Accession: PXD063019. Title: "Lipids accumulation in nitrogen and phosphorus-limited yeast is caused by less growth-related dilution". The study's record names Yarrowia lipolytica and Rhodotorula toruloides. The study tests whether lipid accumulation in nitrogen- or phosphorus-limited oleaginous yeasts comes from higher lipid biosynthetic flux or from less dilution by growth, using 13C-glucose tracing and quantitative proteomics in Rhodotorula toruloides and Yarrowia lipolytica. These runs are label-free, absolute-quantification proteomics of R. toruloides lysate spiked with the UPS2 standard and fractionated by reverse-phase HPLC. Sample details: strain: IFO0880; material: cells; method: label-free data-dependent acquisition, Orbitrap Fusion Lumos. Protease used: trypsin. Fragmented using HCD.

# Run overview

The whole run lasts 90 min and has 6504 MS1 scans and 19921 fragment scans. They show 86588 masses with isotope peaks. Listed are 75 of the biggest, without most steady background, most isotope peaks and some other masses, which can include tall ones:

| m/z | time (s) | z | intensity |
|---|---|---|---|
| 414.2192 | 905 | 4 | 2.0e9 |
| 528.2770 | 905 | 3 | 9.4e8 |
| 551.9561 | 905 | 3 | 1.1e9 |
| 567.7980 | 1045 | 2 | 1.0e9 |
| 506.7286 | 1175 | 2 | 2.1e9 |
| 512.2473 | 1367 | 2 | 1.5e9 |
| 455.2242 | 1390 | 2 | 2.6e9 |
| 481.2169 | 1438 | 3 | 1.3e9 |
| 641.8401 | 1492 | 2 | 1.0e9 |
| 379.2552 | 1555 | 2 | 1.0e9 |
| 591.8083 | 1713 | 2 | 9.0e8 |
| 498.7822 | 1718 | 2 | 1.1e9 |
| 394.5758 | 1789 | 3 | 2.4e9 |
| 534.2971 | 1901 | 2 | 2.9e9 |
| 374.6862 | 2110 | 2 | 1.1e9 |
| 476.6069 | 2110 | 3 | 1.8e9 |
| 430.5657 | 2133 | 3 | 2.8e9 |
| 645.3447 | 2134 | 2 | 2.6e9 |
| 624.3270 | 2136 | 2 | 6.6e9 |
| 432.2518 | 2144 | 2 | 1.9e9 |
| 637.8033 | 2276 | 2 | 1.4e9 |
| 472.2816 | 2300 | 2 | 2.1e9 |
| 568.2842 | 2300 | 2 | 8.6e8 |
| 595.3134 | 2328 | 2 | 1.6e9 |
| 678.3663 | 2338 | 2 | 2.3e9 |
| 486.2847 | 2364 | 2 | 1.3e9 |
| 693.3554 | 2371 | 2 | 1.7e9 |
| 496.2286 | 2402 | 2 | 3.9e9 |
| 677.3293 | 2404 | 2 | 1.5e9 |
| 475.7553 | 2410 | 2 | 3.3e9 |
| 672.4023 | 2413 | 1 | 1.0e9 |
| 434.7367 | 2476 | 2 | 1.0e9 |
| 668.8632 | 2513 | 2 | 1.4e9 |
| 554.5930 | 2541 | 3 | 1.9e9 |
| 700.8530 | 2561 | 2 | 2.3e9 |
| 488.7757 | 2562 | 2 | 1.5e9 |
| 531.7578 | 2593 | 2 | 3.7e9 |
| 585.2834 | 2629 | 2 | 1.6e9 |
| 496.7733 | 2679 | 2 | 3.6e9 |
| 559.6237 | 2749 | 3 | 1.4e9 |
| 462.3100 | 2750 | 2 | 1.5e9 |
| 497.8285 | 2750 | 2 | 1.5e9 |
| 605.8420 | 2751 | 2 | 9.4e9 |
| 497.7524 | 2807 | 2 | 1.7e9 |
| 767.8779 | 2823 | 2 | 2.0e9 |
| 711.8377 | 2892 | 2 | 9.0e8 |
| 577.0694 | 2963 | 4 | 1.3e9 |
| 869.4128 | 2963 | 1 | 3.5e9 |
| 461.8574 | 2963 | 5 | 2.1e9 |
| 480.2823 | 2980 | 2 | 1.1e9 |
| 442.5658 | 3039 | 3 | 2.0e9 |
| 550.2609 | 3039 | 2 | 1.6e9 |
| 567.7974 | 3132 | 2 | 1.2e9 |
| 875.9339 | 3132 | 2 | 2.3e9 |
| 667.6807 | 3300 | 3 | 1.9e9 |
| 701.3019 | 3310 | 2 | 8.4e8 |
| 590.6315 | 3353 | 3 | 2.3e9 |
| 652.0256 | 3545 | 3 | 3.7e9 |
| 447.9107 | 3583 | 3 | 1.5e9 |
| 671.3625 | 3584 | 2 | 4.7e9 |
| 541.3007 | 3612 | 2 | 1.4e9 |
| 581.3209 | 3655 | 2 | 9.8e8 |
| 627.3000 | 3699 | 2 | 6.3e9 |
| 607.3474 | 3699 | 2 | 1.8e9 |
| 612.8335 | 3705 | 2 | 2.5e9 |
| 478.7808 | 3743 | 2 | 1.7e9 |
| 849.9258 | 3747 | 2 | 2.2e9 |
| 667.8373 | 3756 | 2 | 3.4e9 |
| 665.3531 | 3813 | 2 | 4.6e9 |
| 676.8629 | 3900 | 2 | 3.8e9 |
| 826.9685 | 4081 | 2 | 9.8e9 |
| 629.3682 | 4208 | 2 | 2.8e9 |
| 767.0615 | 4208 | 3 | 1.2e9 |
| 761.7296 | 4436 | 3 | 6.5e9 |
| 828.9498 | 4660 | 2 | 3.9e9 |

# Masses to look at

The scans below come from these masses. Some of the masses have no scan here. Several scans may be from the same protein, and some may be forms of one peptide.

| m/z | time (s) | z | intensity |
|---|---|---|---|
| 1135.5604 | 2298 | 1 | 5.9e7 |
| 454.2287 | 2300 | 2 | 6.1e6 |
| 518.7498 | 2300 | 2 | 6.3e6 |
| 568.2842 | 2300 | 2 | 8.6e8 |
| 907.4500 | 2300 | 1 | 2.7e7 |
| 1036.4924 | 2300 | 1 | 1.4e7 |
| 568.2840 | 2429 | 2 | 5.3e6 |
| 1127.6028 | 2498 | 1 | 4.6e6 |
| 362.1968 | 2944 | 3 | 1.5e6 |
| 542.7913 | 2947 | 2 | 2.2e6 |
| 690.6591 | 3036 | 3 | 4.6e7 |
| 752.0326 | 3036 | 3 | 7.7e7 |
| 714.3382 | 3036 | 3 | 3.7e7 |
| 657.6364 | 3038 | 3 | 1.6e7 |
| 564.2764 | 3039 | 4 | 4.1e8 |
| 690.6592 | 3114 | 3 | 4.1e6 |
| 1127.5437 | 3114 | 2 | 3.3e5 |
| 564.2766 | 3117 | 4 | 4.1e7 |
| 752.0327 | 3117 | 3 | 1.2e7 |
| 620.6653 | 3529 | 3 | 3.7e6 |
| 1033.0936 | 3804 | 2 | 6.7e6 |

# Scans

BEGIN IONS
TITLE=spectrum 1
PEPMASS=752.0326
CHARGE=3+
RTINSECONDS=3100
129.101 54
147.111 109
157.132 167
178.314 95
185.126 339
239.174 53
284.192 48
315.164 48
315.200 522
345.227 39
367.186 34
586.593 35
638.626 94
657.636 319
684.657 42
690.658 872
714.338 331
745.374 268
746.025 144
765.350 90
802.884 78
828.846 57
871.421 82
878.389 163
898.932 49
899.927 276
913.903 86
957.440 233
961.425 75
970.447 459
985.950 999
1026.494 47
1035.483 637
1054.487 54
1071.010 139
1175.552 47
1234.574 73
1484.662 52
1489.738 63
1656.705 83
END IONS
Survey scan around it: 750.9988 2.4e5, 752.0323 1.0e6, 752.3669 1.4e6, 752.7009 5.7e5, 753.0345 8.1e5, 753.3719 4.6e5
Likeliest peptide: LAVGDGHDVRPAASEYWDPAK (very strong, 99%)
Source protein: Carbamoyl phosphate synthase arginine-specific small chain (FGENESH: predicted gene_3.481, A0A0K3C8U1)
Matched peaks: 129.101 [y(1)-H2O]; 147.111 [y(1)]; 157.132 [a(2)]; 185.126 [b(2)]; 284.192 [b(3)]; 315.200 [y(3)]; 657.636 [y(18)^3]; 690.658 [y(19)^3]; 714.338 [y(20)^3]; 745.374 [y(13)^2]; 746.025 [p-H2O^3]; 765.350 [b(8)]; 802.884 [y(14)^2]; 871.421 [y(15)^2]; 899.927 [y(16)^2]; 957.440 [y(17)^2]; 970.447 [b(18)^2]; 985.950 [y(18)^2]; 1026.494 [y(19)-H2O^2]; 1035.483 [y(19)^2]; 1054.487 [b(20)^2]; 1071.010 [y(20)^2]; 1234.574 [y(11)]; 1489.738 [y(13)]

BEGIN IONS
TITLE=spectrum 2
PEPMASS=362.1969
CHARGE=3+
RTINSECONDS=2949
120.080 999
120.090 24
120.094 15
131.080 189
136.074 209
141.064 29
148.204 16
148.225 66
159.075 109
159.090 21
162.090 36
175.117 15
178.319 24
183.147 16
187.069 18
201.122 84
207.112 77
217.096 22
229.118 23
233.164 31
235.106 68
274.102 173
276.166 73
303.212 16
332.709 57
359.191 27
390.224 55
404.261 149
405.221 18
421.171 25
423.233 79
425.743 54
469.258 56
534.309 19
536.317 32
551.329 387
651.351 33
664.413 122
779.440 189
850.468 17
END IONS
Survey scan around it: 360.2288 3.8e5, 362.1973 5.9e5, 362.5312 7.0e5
Likeliest peptide: FSADIFTRK (very strong, 99%)
Source protein: non-specific serine/threonine protein kinase (FGENESH: predicted gene_6.224, A0A0K3CJT3)
Matched peaks: 120.080 [F immonium]; 131.080 [SA-CO internal]; 141.064 [SA-H2O internal]; 159.075 [SA internal]; 187.069 [AD internal]; 201.122 [DI-CO internal]; 207.112 [a(2)]; 217.096 [b(2)-H2O]; 229.118 [DI internal]; 235.106 [b(2)]; 274.102 [SAD internal]; 276.166 [y(4)^2]; 303.212 [y(2)]; 332.709 [y(5)^2]; 390.224 [y(6)^2]; 404.261 [y(3)]; 405.221 [FTR internal]; 421.171 [b(4)]; 425.743 [y(7)^2]; 469.258 [y(8)^2]; 534.309 [y(4)-NH3]; 551.329 [y(4)]; 664.413 [y(5)]; 779.440 [y(6)]; 850.468 [y(7)]

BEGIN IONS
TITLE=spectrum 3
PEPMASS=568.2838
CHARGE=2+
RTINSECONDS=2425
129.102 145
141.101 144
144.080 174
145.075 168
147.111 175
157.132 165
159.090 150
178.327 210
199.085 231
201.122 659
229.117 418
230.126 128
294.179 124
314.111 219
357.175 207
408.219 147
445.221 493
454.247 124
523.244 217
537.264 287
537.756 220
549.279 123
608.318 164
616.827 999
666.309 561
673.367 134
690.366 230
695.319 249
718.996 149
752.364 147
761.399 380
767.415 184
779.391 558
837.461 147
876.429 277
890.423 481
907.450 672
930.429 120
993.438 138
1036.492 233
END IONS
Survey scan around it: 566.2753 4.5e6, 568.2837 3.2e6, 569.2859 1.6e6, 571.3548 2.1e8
Likeliest peptide: VEQLEENFK (very strong, 99%)
Source protein: BY PROTMAP: gi|342320513|gb|EGU12453.1| Voltage-gated potassium channel beta-2 subunit [Rhodotorula glutinis ATCC 204091] (FGENESH: predicted gene_7.172, A0A0K3CL50)
Matched peaks: 129.102 [y(1)-H2O]; 147.111 [y(1)]; 201.122 [a(2)]; 229.117 [b(2)]; 294.179 [y(2)]; 357.175 [b(3)]; 408.219 [y(3)]; 445.221 [y(7)-H2O^2]; 537.264 [y(4)]; 666.309 [y(5)]; 779.391 [y(6)]; 890.423 [y(7)-NH3]; 907.450 [y(7)]; 1036.492 [y(8)]

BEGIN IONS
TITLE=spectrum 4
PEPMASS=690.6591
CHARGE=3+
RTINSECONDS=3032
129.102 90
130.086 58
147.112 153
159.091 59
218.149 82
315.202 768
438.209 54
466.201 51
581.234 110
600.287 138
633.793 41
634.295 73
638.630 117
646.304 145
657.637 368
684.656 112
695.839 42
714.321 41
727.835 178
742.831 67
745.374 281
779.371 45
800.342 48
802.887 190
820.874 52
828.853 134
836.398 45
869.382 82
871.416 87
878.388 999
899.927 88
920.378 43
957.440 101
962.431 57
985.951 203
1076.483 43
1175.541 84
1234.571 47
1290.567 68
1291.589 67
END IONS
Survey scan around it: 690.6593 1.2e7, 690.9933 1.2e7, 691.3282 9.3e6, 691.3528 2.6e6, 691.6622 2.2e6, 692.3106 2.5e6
Against scan 1, this peptide measures about 184.12 Da lighter. Shared peaks include that scan's y(11), y(13)^2, y(14)^2, y(15)^2, y(16)^2, y(17)^2, y(18)^2 and y(18)^3. Shifted by that mass, divided by the ion's charge: that scan's b(8) to 581.234 (b(6) here), b(18)^2 to 878.388 (b(16)^2 here), b(20)^2 to 962.431 (b(18)^2 here).
Likeliest peptide: VGDGHDVRPAASEYWDPAK (very strong, 99%)
Source protein: Carbamoyl phosphate synthase arginine-specific small chain (FGENESH: predicted gene_3.481, A0A0K3C8U1)
Matched peaks: 129.102 [a(2)]; 130.086 [y(1)-NH3]; 147.112 [y(1)]; 159.091 [W immonium]; 218.149 [y(2)]; 315.202 [y(3)]; 438.209 [a(5)]; 466.201 [b(5)]; 581.234 [b(6)]; 600.287 [y(16)^3]; 638.630 [y(17)^3]; 646.304 [b(13)^2]; 657.637 [y(18)^3]; 684.656 [p-H2O^3]; 695.839 [y(12)^2]; 727.835 [b(14)^2]; 745.374 [y(13)^2]; 779.371 [y(6)]; 802.887 [y(14)^2]; 820.874 [b(15)^2]; 836.398 [b(8)]; 869.382 [b(16)-H2O^2]; 871.416 [y(15)^2]; 878.388 [b(16)^2]; 899.927 [y(16)^2]; 957.440 [y(17)^2]; 962.431 [b(18)^2]; 985.951 [y(18)^2]; 1234.571 [y(11)]; 1291.589 [b(13)]

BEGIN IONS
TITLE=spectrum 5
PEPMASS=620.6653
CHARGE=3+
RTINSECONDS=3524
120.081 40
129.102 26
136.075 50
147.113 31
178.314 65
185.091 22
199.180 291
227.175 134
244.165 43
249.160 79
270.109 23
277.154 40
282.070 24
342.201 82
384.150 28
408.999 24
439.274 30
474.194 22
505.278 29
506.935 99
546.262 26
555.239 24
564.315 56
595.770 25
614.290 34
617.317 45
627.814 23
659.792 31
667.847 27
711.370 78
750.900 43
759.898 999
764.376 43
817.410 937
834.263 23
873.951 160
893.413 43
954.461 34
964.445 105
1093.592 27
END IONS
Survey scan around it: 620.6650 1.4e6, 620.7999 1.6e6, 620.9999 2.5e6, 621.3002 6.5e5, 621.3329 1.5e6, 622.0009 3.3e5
Likeliest peptide: LLDPSTFVGRAPEQTTK (strong, 90%)
Source protein: Adenylosuccinate lyase (Rt10032_c02g0705, A0A511K8K4)
Matched peaks: 120.081 [F immonium]; 129.102 [y(1)-H2O]; 147.113 [y(1)]; 185.091 [PS internal]; 199.180 [a(2)]; 227.175 [b(2)]; 342.201 [b(3)]; 506.935 [y(14)^3]; 711.370 [y(13)^2]; 759.898 [y(14)^2]; 817.410 [y(15)^2]; 873.951 [y(16)^2]

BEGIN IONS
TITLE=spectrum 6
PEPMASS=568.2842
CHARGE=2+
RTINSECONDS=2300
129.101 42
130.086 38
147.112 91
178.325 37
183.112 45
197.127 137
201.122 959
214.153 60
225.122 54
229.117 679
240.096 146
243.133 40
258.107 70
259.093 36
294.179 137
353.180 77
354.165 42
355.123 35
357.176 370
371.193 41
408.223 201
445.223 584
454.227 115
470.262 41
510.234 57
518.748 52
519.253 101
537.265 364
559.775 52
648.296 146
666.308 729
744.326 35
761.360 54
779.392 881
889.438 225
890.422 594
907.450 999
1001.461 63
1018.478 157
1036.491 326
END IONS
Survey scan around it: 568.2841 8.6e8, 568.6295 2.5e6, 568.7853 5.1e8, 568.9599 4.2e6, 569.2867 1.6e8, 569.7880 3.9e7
Same precursor as scan 3, but 2 min earlier. Shared peaks include scan 3's y(1), y(2), y(3), y(4), y(5), y(6), y(7) and y(8).
Likeliest peptide: VEQLEENFK (very strong, 99%)
Source protein: BY PROTMAP: gi|342320513|gb|EGU12453.1| Voltage-gated potassium channel beta-2 subunit [Rhodotorula glutinis ATCC 204091] (FGENESH: predicted gene_7.172, A0A0K3CL50)
Matched peaks: 129.101 [y(1)-H2O]; 130.086 [y(1)-NH3]; 147.112 [y(1)]; 201.122 [a(2)]; 225.122 [LE-H2O internal]; 229.117 [b(2)]; 240.096 [EQ-H2O internal]; 243.133 [LE internal]; 258.107 [EQ internal]; 259.093 [EE internal]; 294.179 [y(2)]; 353.180 [EQL-H2O internal]; 357.176 [b(3)]; 371.193 [EQL internal]; 408.223 [y(3)]; 445.223 [y(7)-H2O^2]; 454.227 [y(7)^2]; 470.262 [b(4)]; 510.234 [y(8)-NH3^2]; 518.748 [y(8)^2]; 519.253 [y(4)-H2O]; 537.265 [y(4)]; 559.775 [p-NH3^2]; 648.296 [y(5)-H2O]; 666.308 [y(5)]; 779.392 [y(6)]; 889.438 [y(7)-H2O]; 890.422 [y(7)-NH3]; 907.450 [y(7)]; 1018.478 [y(8)-H2O]; 1036.491 [y(8)]

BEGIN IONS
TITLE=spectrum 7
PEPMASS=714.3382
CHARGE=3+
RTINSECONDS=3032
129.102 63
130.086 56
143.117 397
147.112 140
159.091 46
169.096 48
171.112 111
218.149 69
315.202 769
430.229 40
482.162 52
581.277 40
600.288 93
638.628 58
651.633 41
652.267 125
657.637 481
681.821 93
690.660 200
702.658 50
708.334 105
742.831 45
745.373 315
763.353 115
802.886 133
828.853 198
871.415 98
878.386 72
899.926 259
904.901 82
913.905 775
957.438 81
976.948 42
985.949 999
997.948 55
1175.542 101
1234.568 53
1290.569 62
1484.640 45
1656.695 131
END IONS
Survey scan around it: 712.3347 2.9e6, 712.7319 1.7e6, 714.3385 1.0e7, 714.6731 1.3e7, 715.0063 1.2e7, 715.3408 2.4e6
Against scan 4, this peptide measures about 71.04 Da heavier. The two peak together, so the shorter may have broken off the longer in the ion source. Recurring here: that scan's y(13)^2, y(14)^2, y(15)^2, y(16)^2, y(17)^2, y(17)^3, y(18)^2 and y(18)^3. Moved by the same mass, divided by the ion's charge: that scan's b(6) to 652.267 (b(7) here), b(13)^2 to 681.821 (b(14)^2 here), b(14)^2 to 763.353 (b(15)^2 here), b(16)^2 to 913.905 (b(17)^2 here), b(18)^2 to 997.948 (b(19)^2 here).
Likeliest peptide: AVGDGHDVRPAASEYWDPAK (very strong, 99%)
Source protein: Carbamoyl phosphate synthase arginine-specific small chain (FGENESH: predicted gene_3.481, A0A0K3C8U1)
Matched peaks: 129.102 [y(1)-H2O]; 130.086 [y(1)-NH3]; 143.117 [a(2)]; 147.112 [y(1)]; 159.091 [W immonium]; 169.096 [PA internal]; 171.112 [b(2)]; 218.149 [y(2)]; 315.202 [y(3)]; 430.229 [y(4)]; 638.628 [y(17)^3]; 652.267 [b(7)]; 657.637 [y(18)^3]; 681.821 [b(14)^2]; 690.660 [y(19)^3]; 708.334 [p-H2O^3]; 745.373 [y(13)^2]; 763.353 [b(15)^2]; 802.886 [y(14)^2]; 871.415 [y(15)^2]; 899.926 [y(16)^2]; 904.901 [b(17)-H2O^2]; 913.905 [b(17)^2]; 957.438 [y(17)^2]; 976.948 [y(18)-H2O^2]; 985.949 [y(18)^2]; 997.948 [b(19)^2]; 1234.568 [y(11)]

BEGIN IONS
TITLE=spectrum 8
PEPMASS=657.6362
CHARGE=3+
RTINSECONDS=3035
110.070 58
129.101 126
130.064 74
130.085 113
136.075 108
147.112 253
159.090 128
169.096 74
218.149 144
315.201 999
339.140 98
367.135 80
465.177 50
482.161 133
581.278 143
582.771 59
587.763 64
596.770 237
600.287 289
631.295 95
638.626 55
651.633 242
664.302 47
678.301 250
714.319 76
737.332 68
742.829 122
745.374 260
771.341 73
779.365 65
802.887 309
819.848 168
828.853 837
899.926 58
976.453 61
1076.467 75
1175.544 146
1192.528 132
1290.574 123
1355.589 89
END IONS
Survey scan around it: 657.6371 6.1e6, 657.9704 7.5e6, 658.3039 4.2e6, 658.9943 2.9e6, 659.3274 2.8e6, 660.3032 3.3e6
Relative to scan 4, the neutral mass is about 99.07 Da lighter. The two peak together, so the shorter may have broken off the longer in the ion source. The peaks in common include that scan's y(2), y(3), y(6), y(13)^2, y(14)^2, y(16)^2, y(16)^3 and y(17)^3. Moved by the same mass, divided by the ion's charge: that scan's b(5) to 367.135 (b(4) here), b(6) to 482.161 (b(5) here), b(8) to 737.332 (b(7) here), b(13) to 1192.528 (b(12) here), b(13)^2 to 596.770 (b(12)^2 here).
Likeliest peptide: GDGHDVRPAASEYWDPAK (very strong, 99%)
Source protein: Carbamoyl phosphate synthase arginine-specific small chain (FGENESH: predicted gene_3.481, A0A0K3C8U1)
Matched peaks: 110.070 [H immonium]; 129.101 [y(1)-H2O]; 130.085 [y(1)-NH3]; 136.075 [Y immonium]; 147.112 [y(1)]; 159.090 [W immonium]; 169.096 [PA internal]; 218.149 [y(2)]; 315.201 [y(3)]; 339.140 [a(4)]; 367.135 [b(4)]; 465.177 [YWD internal]; 482.161 [b(5)]; 581.278 [y(15)^3]; 587.763 [b(12)-H2O^2]; 596.770 [b(12)^2]; 600.287 [y(16)^3]; 638.626 [y(17)^3]; 651.633 [p-H2O^3]; 678.301 [b(13)^2]; 737.332 [b(7)]; 745.374 [y(13)^2]; 771.341 [b(14)^2]; 779.365 [y(6)]; 802.887 [y(14)^2]; 819.848 [b(15)-H2O^2]; 828.853 [b(15)^2]; 899.926 [y(16)^2]; 976.453 [b(10)]; 1192.528 [b(12)]; 1355.589 [b(13)]

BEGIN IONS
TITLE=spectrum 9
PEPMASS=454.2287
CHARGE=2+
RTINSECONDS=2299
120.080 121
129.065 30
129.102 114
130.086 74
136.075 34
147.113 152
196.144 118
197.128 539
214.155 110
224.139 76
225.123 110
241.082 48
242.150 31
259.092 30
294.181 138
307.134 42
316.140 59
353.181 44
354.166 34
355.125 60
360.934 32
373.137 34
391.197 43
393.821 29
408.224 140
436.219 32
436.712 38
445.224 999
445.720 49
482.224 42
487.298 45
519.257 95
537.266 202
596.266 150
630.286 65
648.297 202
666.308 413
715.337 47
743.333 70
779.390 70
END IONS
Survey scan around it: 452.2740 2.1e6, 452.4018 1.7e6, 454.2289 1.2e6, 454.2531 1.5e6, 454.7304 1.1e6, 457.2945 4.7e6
Compared with scan 3, this peptide measures about 228.11 Da lighter. Shared peaks include scan 3's y(1), y(2), y(3), y(4), y(5) and y(6).
Likeliest peptide: QLEENFK (very strong, 99%)
Source protein: BY PROTMAP: gi|342320513|gb|EGU12453.1| Voltage-gated potassium channel beta-2 subunit [Rhodotorula glutinis ATCC 204091] (FGENESH: predicted gene_7.172, A0A0K3CL50)
Matched peaks: 120.080 [F immonium]; 129.102 [y(1)-H2O]; 130.086 [y(1)-NH3]; 147.113 [y(1)]; 214.155 [a(2)]; 224.139 [b(2)-H2O]; 225.123 [b(2)-NH3]; 241.082 [EE-H2O internal]; 242.150 [b(2)]; 259.092 [EE internal]; 294.181 [y(2)]; 353.181 [b(3)-H2O]; 354.166 [b(3)-NH3]; 355.125 [EEN-H2O internal]; 373.137 [EEN internal]; 391.197 [y(3)-NH3]; 408.224 [y(3)]; 445.224 [p-H2O^2]; 445.720 [p-NH3^2]; 482.224 [b(4)-H2O]; 519.257 [y(4)-H2O]; 537.266 [y(4)]; 596.266 [b(5)-H2O]; 648.297 [y(5)-H2O]; 666.308 [y(5)]; 743.333 [b(6)-H2O]; 779.390 [y(6)]

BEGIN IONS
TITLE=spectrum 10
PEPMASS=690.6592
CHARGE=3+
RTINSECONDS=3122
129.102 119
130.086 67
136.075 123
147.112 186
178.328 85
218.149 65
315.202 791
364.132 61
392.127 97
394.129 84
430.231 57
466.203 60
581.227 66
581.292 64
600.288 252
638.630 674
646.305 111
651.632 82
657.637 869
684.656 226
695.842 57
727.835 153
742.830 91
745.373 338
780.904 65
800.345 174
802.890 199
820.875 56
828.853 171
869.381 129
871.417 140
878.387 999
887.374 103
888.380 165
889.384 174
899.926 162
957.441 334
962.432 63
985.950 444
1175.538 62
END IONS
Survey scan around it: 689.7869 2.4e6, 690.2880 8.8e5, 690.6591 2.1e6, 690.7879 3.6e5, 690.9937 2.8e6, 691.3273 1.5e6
The same precursor as scan 4, but 2 min later. Shared peaks include scan 4's y(14)^2, y(15)^2, y(16)^2, y(16)^3, y(17)^2, y(17)^3, y(18)^2 and y(18)^3.
Likeliest peptide: VGDGHDVRPAASEYWDPAK (very strong, 99%)
Source protein: Carbamoyl phosphate synthase arginine-specific small chain (FGENESH: predicted gene_3.481, A0A0K3C8U1)
Matched peaks: 129.102 [a(2)]; 130.086 [y(1)-NH3]; 136.075 [Y immonium]; 147.112 [y(1)]; 218.149 [y(2)]; 315.202 [y(3)]; 430.231 [y(4)]; 466.203 [b(5)]; 581.227 [b(6)]; 600.288 [y(16)^3]; 638.630 [y(17)^3]; 646.305 [b(13)^2]; 657.637 [y(18)^3]; 684.656 [p-H2O^3]; 695.842 [y(12)^2]; 727.835 [b(14)^2]; 745.373 [y(13)^2]; 802.890 [y(14)^2]; 820.875 [b(15)^2]; 869.381 [b(16)-H2O^2]; 871.417 [y(15)^2]; 878.387 [b(16)^2]; 899.926 [y(16)^2]; 957.441 [y(17)^2]; 962.432 [b(18)^2]; 985.950 [y(18)^2]

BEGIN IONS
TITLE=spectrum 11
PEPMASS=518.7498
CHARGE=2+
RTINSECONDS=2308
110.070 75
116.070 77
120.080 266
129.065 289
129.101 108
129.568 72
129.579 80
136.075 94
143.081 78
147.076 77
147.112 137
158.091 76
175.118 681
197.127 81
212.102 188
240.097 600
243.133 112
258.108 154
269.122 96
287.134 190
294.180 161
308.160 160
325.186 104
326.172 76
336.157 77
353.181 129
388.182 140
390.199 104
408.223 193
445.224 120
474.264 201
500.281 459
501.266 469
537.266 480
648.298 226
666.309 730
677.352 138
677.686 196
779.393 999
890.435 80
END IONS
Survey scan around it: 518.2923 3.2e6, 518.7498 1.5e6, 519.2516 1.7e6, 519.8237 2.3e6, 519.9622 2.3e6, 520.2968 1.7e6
Against scan 3, the neutral mass is about 99.07 Da lighter. The peaks in common include scan 3's y(1), y(2), y(3), y(4), y(5) and y(6). Shifted by that mass: that scan's b(3) to 258.108 (b(2) here).
Likeliest peptide: EQLEENFK (very strong, 99%)
Source protein: BY PROTMAP: gi|342320513|gb|EGU12453.1| Voltage-gated potassium channel beta-2 subunit [Rhodotorula glutinis ATCC 204091] (FGENESH: predicted gene_7.172, A0A0K3CL50)
Matched peaks: 120.080 [F immonium]; 129.101 [y(1)-H2O]; 147.112 [y(1)]; 240.097 [b(2)-H2O]; 243.133 [LE internal]; 258.108 [b(2)]; 294.180 [y(2)]; 353.181 [b(3)-H2O]; 390.199 [y(6)^2]; 408.223 [y(3)]; 445.224 [y(7)-H2O^2]; 537.266 [y(4)]; 648.298 [y(5)-H2O]; 666.309 [y(5)]; 779.393 [y(6)]

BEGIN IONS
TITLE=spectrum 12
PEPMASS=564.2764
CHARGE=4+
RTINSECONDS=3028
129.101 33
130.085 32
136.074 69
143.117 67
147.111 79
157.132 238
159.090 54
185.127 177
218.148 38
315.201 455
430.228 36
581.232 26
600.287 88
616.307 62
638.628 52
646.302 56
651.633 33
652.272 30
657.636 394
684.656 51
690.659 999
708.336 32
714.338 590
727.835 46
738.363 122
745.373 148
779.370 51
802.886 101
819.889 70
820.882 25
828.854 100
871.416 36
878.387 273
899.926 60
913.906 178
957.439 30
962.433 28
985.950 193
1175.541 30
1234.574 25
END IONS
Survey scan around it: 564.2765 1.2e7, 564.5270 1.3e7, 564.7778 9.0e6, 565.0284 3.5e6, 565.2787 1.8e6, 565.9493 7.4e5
Same neutral mass as scan 1, in a different charge state. Shared peaks include that scan's y(14)^2, y(15)^2, y(16)^2, y(17)^2, y(18)^2, y(18)^3, y(19)^3 and y(20)^3.
Likeliest peptide: LAVGDGHDVRPAASEYWDPAK (very strong, 99%)
Source protein: Carbamoyl phosphate synthase arginine-specific small chain (FGENESH: predicted gene_3.481, A0A0K3C8U1)
Matched peaks: 129.101 [y(1)-H2O]; 130.085 [y(1)-NH3]; 136.074 [Y immonium]; 147.111 [y(1)]; 157.132 [a(2)]; 159.090 [W immonium]; 185.127 [b(2)]; 218.148 [y(2)]; 315.201 [y(3)]; 430.228 [y(4)]; 600.287 [y(16)^3]; 616.307 [y(5)]; 638.628 [y(17)^3]; 657.636 [y(18)^3]; 690.659 [y(19)^3]; 714.338 [y(20)^3]; 738.363 [b(15)^2]; 745.373 [y(13)^2]; 779.370 [y(6)]; 802.886 [y(14)^2]; 819.889 [b(16)^2]; 871.416 [y(15)^2]; 899.926 [y(16)^2]; 957.439 [y(17)^2]; 985.950 [y(18)^2]; 1234.574 [y(11)]

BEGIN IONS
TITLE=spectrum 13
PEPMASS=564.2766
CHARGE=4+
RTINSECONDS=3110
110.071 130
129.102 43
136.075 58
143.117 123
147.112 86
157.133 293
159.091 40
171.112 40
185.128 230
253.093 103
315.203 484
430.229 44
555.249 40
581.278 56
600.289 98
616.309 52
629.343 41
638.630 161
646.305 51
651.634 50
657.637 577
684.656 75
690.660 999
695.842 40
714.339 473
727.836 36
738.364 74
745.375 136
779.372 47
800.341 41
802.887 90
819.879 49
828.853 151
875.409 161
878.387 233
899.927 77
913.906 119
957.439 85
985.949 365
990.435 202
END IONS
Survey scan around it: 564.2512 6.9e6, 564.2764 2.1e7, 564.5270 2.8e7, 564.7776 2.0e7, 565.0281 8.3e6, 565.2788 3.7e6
The same precursor as scan 12. Recurring here: that scan's y(16)^2, y(16)^3, y(17)^2, y(17)^3, y(18)^2, y(18)^3, y(19)^3 and y(20)^3.
Likeliest peptide: LAVGDGHDVRPAASEYWDPAK (very strong, 99%)
Source protein: Carbamoyl phosphate synthase arginine-specific small chain (FGENESH: predicted gene_3.481, A0A0K3C8U1)
Matched peaks: 110.071 [H immonium]; 129.102 [y(1)-H2O]; 136.075 [Y immonium]; 143.117 [AV-CO internal]; 147.112 [y(1)]; 157.133 [a(2)]; 159.091 [W immonium]; 171.112 [AV internal]; 185.128 [b(2)]; 253.093 [HD internal]; 315.203 [y(3)]; 430.229 [y(4)]; 581.278 [y(15)^3]; 600.289 [y(16)^3]; 616.309 [y(5)]; 638.630 [y(17)^3]; 657.637 [y(18)^3]; 690.660 [y(19)^3]; 695.842 [y(12)^2]; 714.339 [y(20)^3]; 738.364 [b(15)^2]; 745.375 [y(13)^2]; 779.372 [y(6)]; 802.887 [y(14)^2]; 899.927 [y(16)^2]; 957.439 [y(17)^2]; 985.949 [y(18)^2]

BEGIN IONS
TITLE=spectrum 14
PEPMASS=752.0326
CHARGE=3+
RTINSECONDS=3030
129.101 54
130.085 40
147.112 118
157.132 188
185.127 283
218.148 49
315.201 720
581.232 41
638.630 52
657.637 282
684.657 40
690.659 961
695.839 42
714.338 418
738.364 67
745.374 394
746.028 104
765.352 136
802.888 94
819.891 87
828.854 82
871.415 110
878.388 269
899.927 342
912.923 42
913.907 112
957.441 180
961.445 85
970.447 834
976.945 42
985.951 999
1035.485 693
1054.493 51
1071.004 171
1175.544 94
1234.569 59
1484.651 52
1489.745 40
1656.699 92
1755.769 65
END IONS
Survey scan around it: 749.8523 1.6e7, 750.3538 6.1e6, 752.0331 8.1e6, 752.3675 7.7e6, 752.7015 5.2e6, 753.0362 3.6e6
Same precursor as scan 1. The peaks in common include that scan's y(16)^2, y(17)^2, y(18)^2, y(18)^3, y(19)^2, y(19)^3, y(20)^2 and y(20)^3.
Likeliest peptide: LAVGDGHDVRPAASEYWDPAK (very strong, 99%)
Source protein: Carbamoyl phosphate synthase arginine-specific small chain (FGENESH: predicted gene_3.481, A0A0K3C8U1)
Matched peaks: 129.101 [y(1)-H2O]; 130.085 [y(1)-NH3]; 147.112 [y(1)]; 157.132 [a(2)]; 185.127 [b(2)]; 218.148 [y(2)]; 315.201 [y(3)]; 657.637 [y(18)^3]; 690.659 [y(19)^3]; 695.839 [y(12)^2]; 714.338 [y(20)^3]; 738.364 [b(15)^2]; 745.374 [y(13)^2]; 746.028 [p-H2O^3]; 765.352 [b(8)]; 802.888 [y(14)^2]; 819.891 [b(16)^2]; 871.415 [y(15)^2]; 899.927 [y(16)^2]; 957.441 [y(17)^2]; 961.445 [b(18)-H2O^2]; 970.447 [b(18)^2]; 976.945 [y(18)-H2O^2]; 985.951 [y(18)^2]; 1035.485 [y(19)^2]; 1054.493 [b(20)^2]; 1071.004 [y(20)^2]; 1234.569 [y(11)]; 1489.745 [y(13)]

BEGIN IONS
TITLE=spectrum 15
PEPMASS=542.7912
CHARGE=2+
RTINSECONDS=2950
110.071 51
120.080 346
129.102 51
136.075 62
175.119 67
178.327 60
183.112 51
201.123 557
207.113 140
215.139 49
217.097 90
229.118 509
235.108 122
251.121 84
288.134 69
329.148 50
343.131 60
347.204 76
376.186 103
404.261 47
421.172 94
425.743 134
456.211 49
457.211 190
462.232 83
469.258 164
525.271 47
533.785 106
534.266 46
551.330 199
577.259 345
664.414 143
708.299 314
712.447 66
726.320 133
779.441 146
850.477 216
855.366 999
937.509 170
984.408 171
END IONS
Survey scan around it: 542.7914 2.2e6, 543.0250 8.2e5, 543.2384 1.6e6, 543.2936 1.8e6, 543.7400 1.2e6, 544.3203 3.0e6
The same neutral mass as scan 2, at another charge and at about the same time. The peaks in common include scan 2's b(4), y(3), y(4), y(5), y(6), y(7), y(7)^2 and y(8)^2.
Likeliest peptide: FSADIFTRK (very strong, 99%)
Source protein: non-specific serine/threonine protein kinase (FGENESH: predicted gene_6.224, A0A0K3CJT3)
Matched peaks: 120.080 [F immonium]; 129.102 [y(1)-H2O]; 207.113 [a(2)]; 217.097 [b(2)-H2O]; 235.108 [b(2)]; 288.134 [b(3)-H2O]; 376.186 [DIF internal]; 404.261 [y(3)]; 421.172 [b(4)]; 425.743 [y(7)^2]; 469.258 [y(8)^2]; 533.785 [p-H2O^2]; 551.330 [y(4)]; 664.414 [y(5)]; 779.441 [y(6)]; 850.477 [y(7)]; 937.509 [y(8)]

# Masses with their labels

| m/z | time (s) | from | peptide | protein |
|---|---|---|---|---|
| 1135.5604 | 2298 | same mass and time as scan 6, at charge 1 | VEQLEENFK | BY PROTMAP: gi|342320513|gb|EGU12453.1| Voltage-gated potassium channel beta-2 subunit [Rhodotorula glutinis ATCC 204091] (A0A0K3CL50) |
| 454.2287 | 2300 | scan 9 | QLEENFK | BY PROTMAP: gi|342320513|gb|EGU12453.1| Voltage-gated potassium channel beta-2 subunit [Rhodotorula glutinis ATCC 204091] (A0A0K3CL50) |
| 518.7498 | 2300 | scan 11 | EQLEENFK | BY PROTMAP: gi|342320513|gb|EGU12453.1| Voltage-gated potassium channel beta-2 subunit [Rhodotorula glutinis ATCC 204091] (A0A0K3CL50) |
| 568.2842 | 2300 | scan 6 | VEQLEENFK | BY PROTMAP: gi|342320513|gb|EGU12453.1| Voltage-gated potassium channel beta-2 subunit [Rhodotorula glutinis ATCC 204091] (A0A0K3CL50) |
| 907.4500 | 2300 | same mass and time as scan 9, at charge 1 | QLEENFK | BY PROTMAP: gi|342320513|gb|EGU12453.1| Voltage-gated potassium channel beta-2 subunit [Rhodotorula glutinis ATCC 204091] (A0A0K3CL50) |
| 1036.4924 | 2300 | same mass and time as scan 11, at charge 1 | EQLEENFK | BY PROTMAP: gi|342320513|gb|EGU12453.1| Voltage-gated potassium channel beta-2 subunit [Rhodotorula glutinis ATCC 204091] (A0A0K3CL50) |
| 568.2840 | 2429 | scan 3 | VEQLEENFK | BY PROTMAP: gi|342320513|gb|EGU12453.1| Voltage-gated potassium channel beta-2 subunit [Rhodotorula glutinis ATCC 204091] (A0A0K3CL50) |
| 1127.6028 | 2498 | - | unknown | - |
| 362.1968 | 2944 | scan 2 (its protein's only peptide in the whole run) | FSADIFTRK | non-specific serine/threonine protein kinase (A0A0K3CJT3) (rests on one peptide) |
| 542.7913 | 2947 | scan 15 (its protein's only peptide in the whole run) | FSADIFTRK | non-specific serine/threonine protein kinase (A0A0K3CJT3) (rests on one peptide) |
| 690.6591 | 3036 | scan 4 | VGDGHDVRPAASEYWDPAK | Carbamoyl phosphate synthase arginine-specific small chain (A0A0K3C8U1) |
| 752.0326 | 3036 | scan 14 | LAVGDGHDVRPAASEYWDPAK | Carbamoyl phosphate synthase arginine-specific small chain (A0A0K3C8U1) |
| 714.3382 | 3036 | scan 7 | AVGDGHDVRPAASEYWDPAK | Carbamoyl phosphate synthase arginine-specific small chain (A0A0K3C8U1) |
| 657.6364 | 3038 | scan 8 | GDGHDVRPAASEYWDPAK | Carbamoyl phosphate synthase arginine-specific small chain (A0A0K3C8U1) |
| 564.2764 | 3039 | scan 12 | LAVGDGHDVRPAASEYWDPAK | Carbamoyl phosphate synthase arginine-specific small chain (A0A0K3C8U1) |
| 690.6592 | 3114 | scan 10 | VGDGHDVRPAASEYWDPAK | Carbamoyl phosphate synthase arginine-specific small chain (A0A0K3C8U1) |
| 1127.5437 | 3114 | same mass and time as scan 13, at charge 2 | LAVGDGHDVRPAASEYWDPAK | Carbamoyl phosphate synthase arginine-specific small chain (A0A0K3C8U1) |
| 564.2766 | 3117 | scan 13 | LAVGDGHDVRPAASEYWDPAK | Carbamoyl phosphate synthase arginine-specific small chain (A0A0K3C8U1) |
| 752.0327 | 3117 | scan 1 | LAVGDGHDVRPAASEYWDPAK | Carbamoyl phosphate synthase arginine-specific small chain (A0A0K3C8U1) |
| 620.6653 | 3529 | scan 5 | LLDPSTFVGRAPEQTTK | Adenylosuccinate lyase (A0A511K8K4) |
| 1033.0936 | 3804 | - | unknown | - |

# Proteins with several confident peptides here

- Scans 1, 4, 7, 8, 10, 12, 13 and 14: 4 peptides of Carbamoyl phosphate synthase arginine-specific small chain (FGENESH: predicted gene_3.481, A0A0K3C8U1). These scans cover residues 179-199 of its 441 residues.
- Scans 3, 6, 9 and 11: 3 peptides of BY PROTMAP: gi|342320513|gb|EGU12453.1| Voltage-gated potassium channel beta-2 subunit [Rhodotorula glutinis ATCC 204091] (FGENESH: predicted gene_7.172, A0A0K3CL50). These scans cover residues 406-414 of its 447 residues.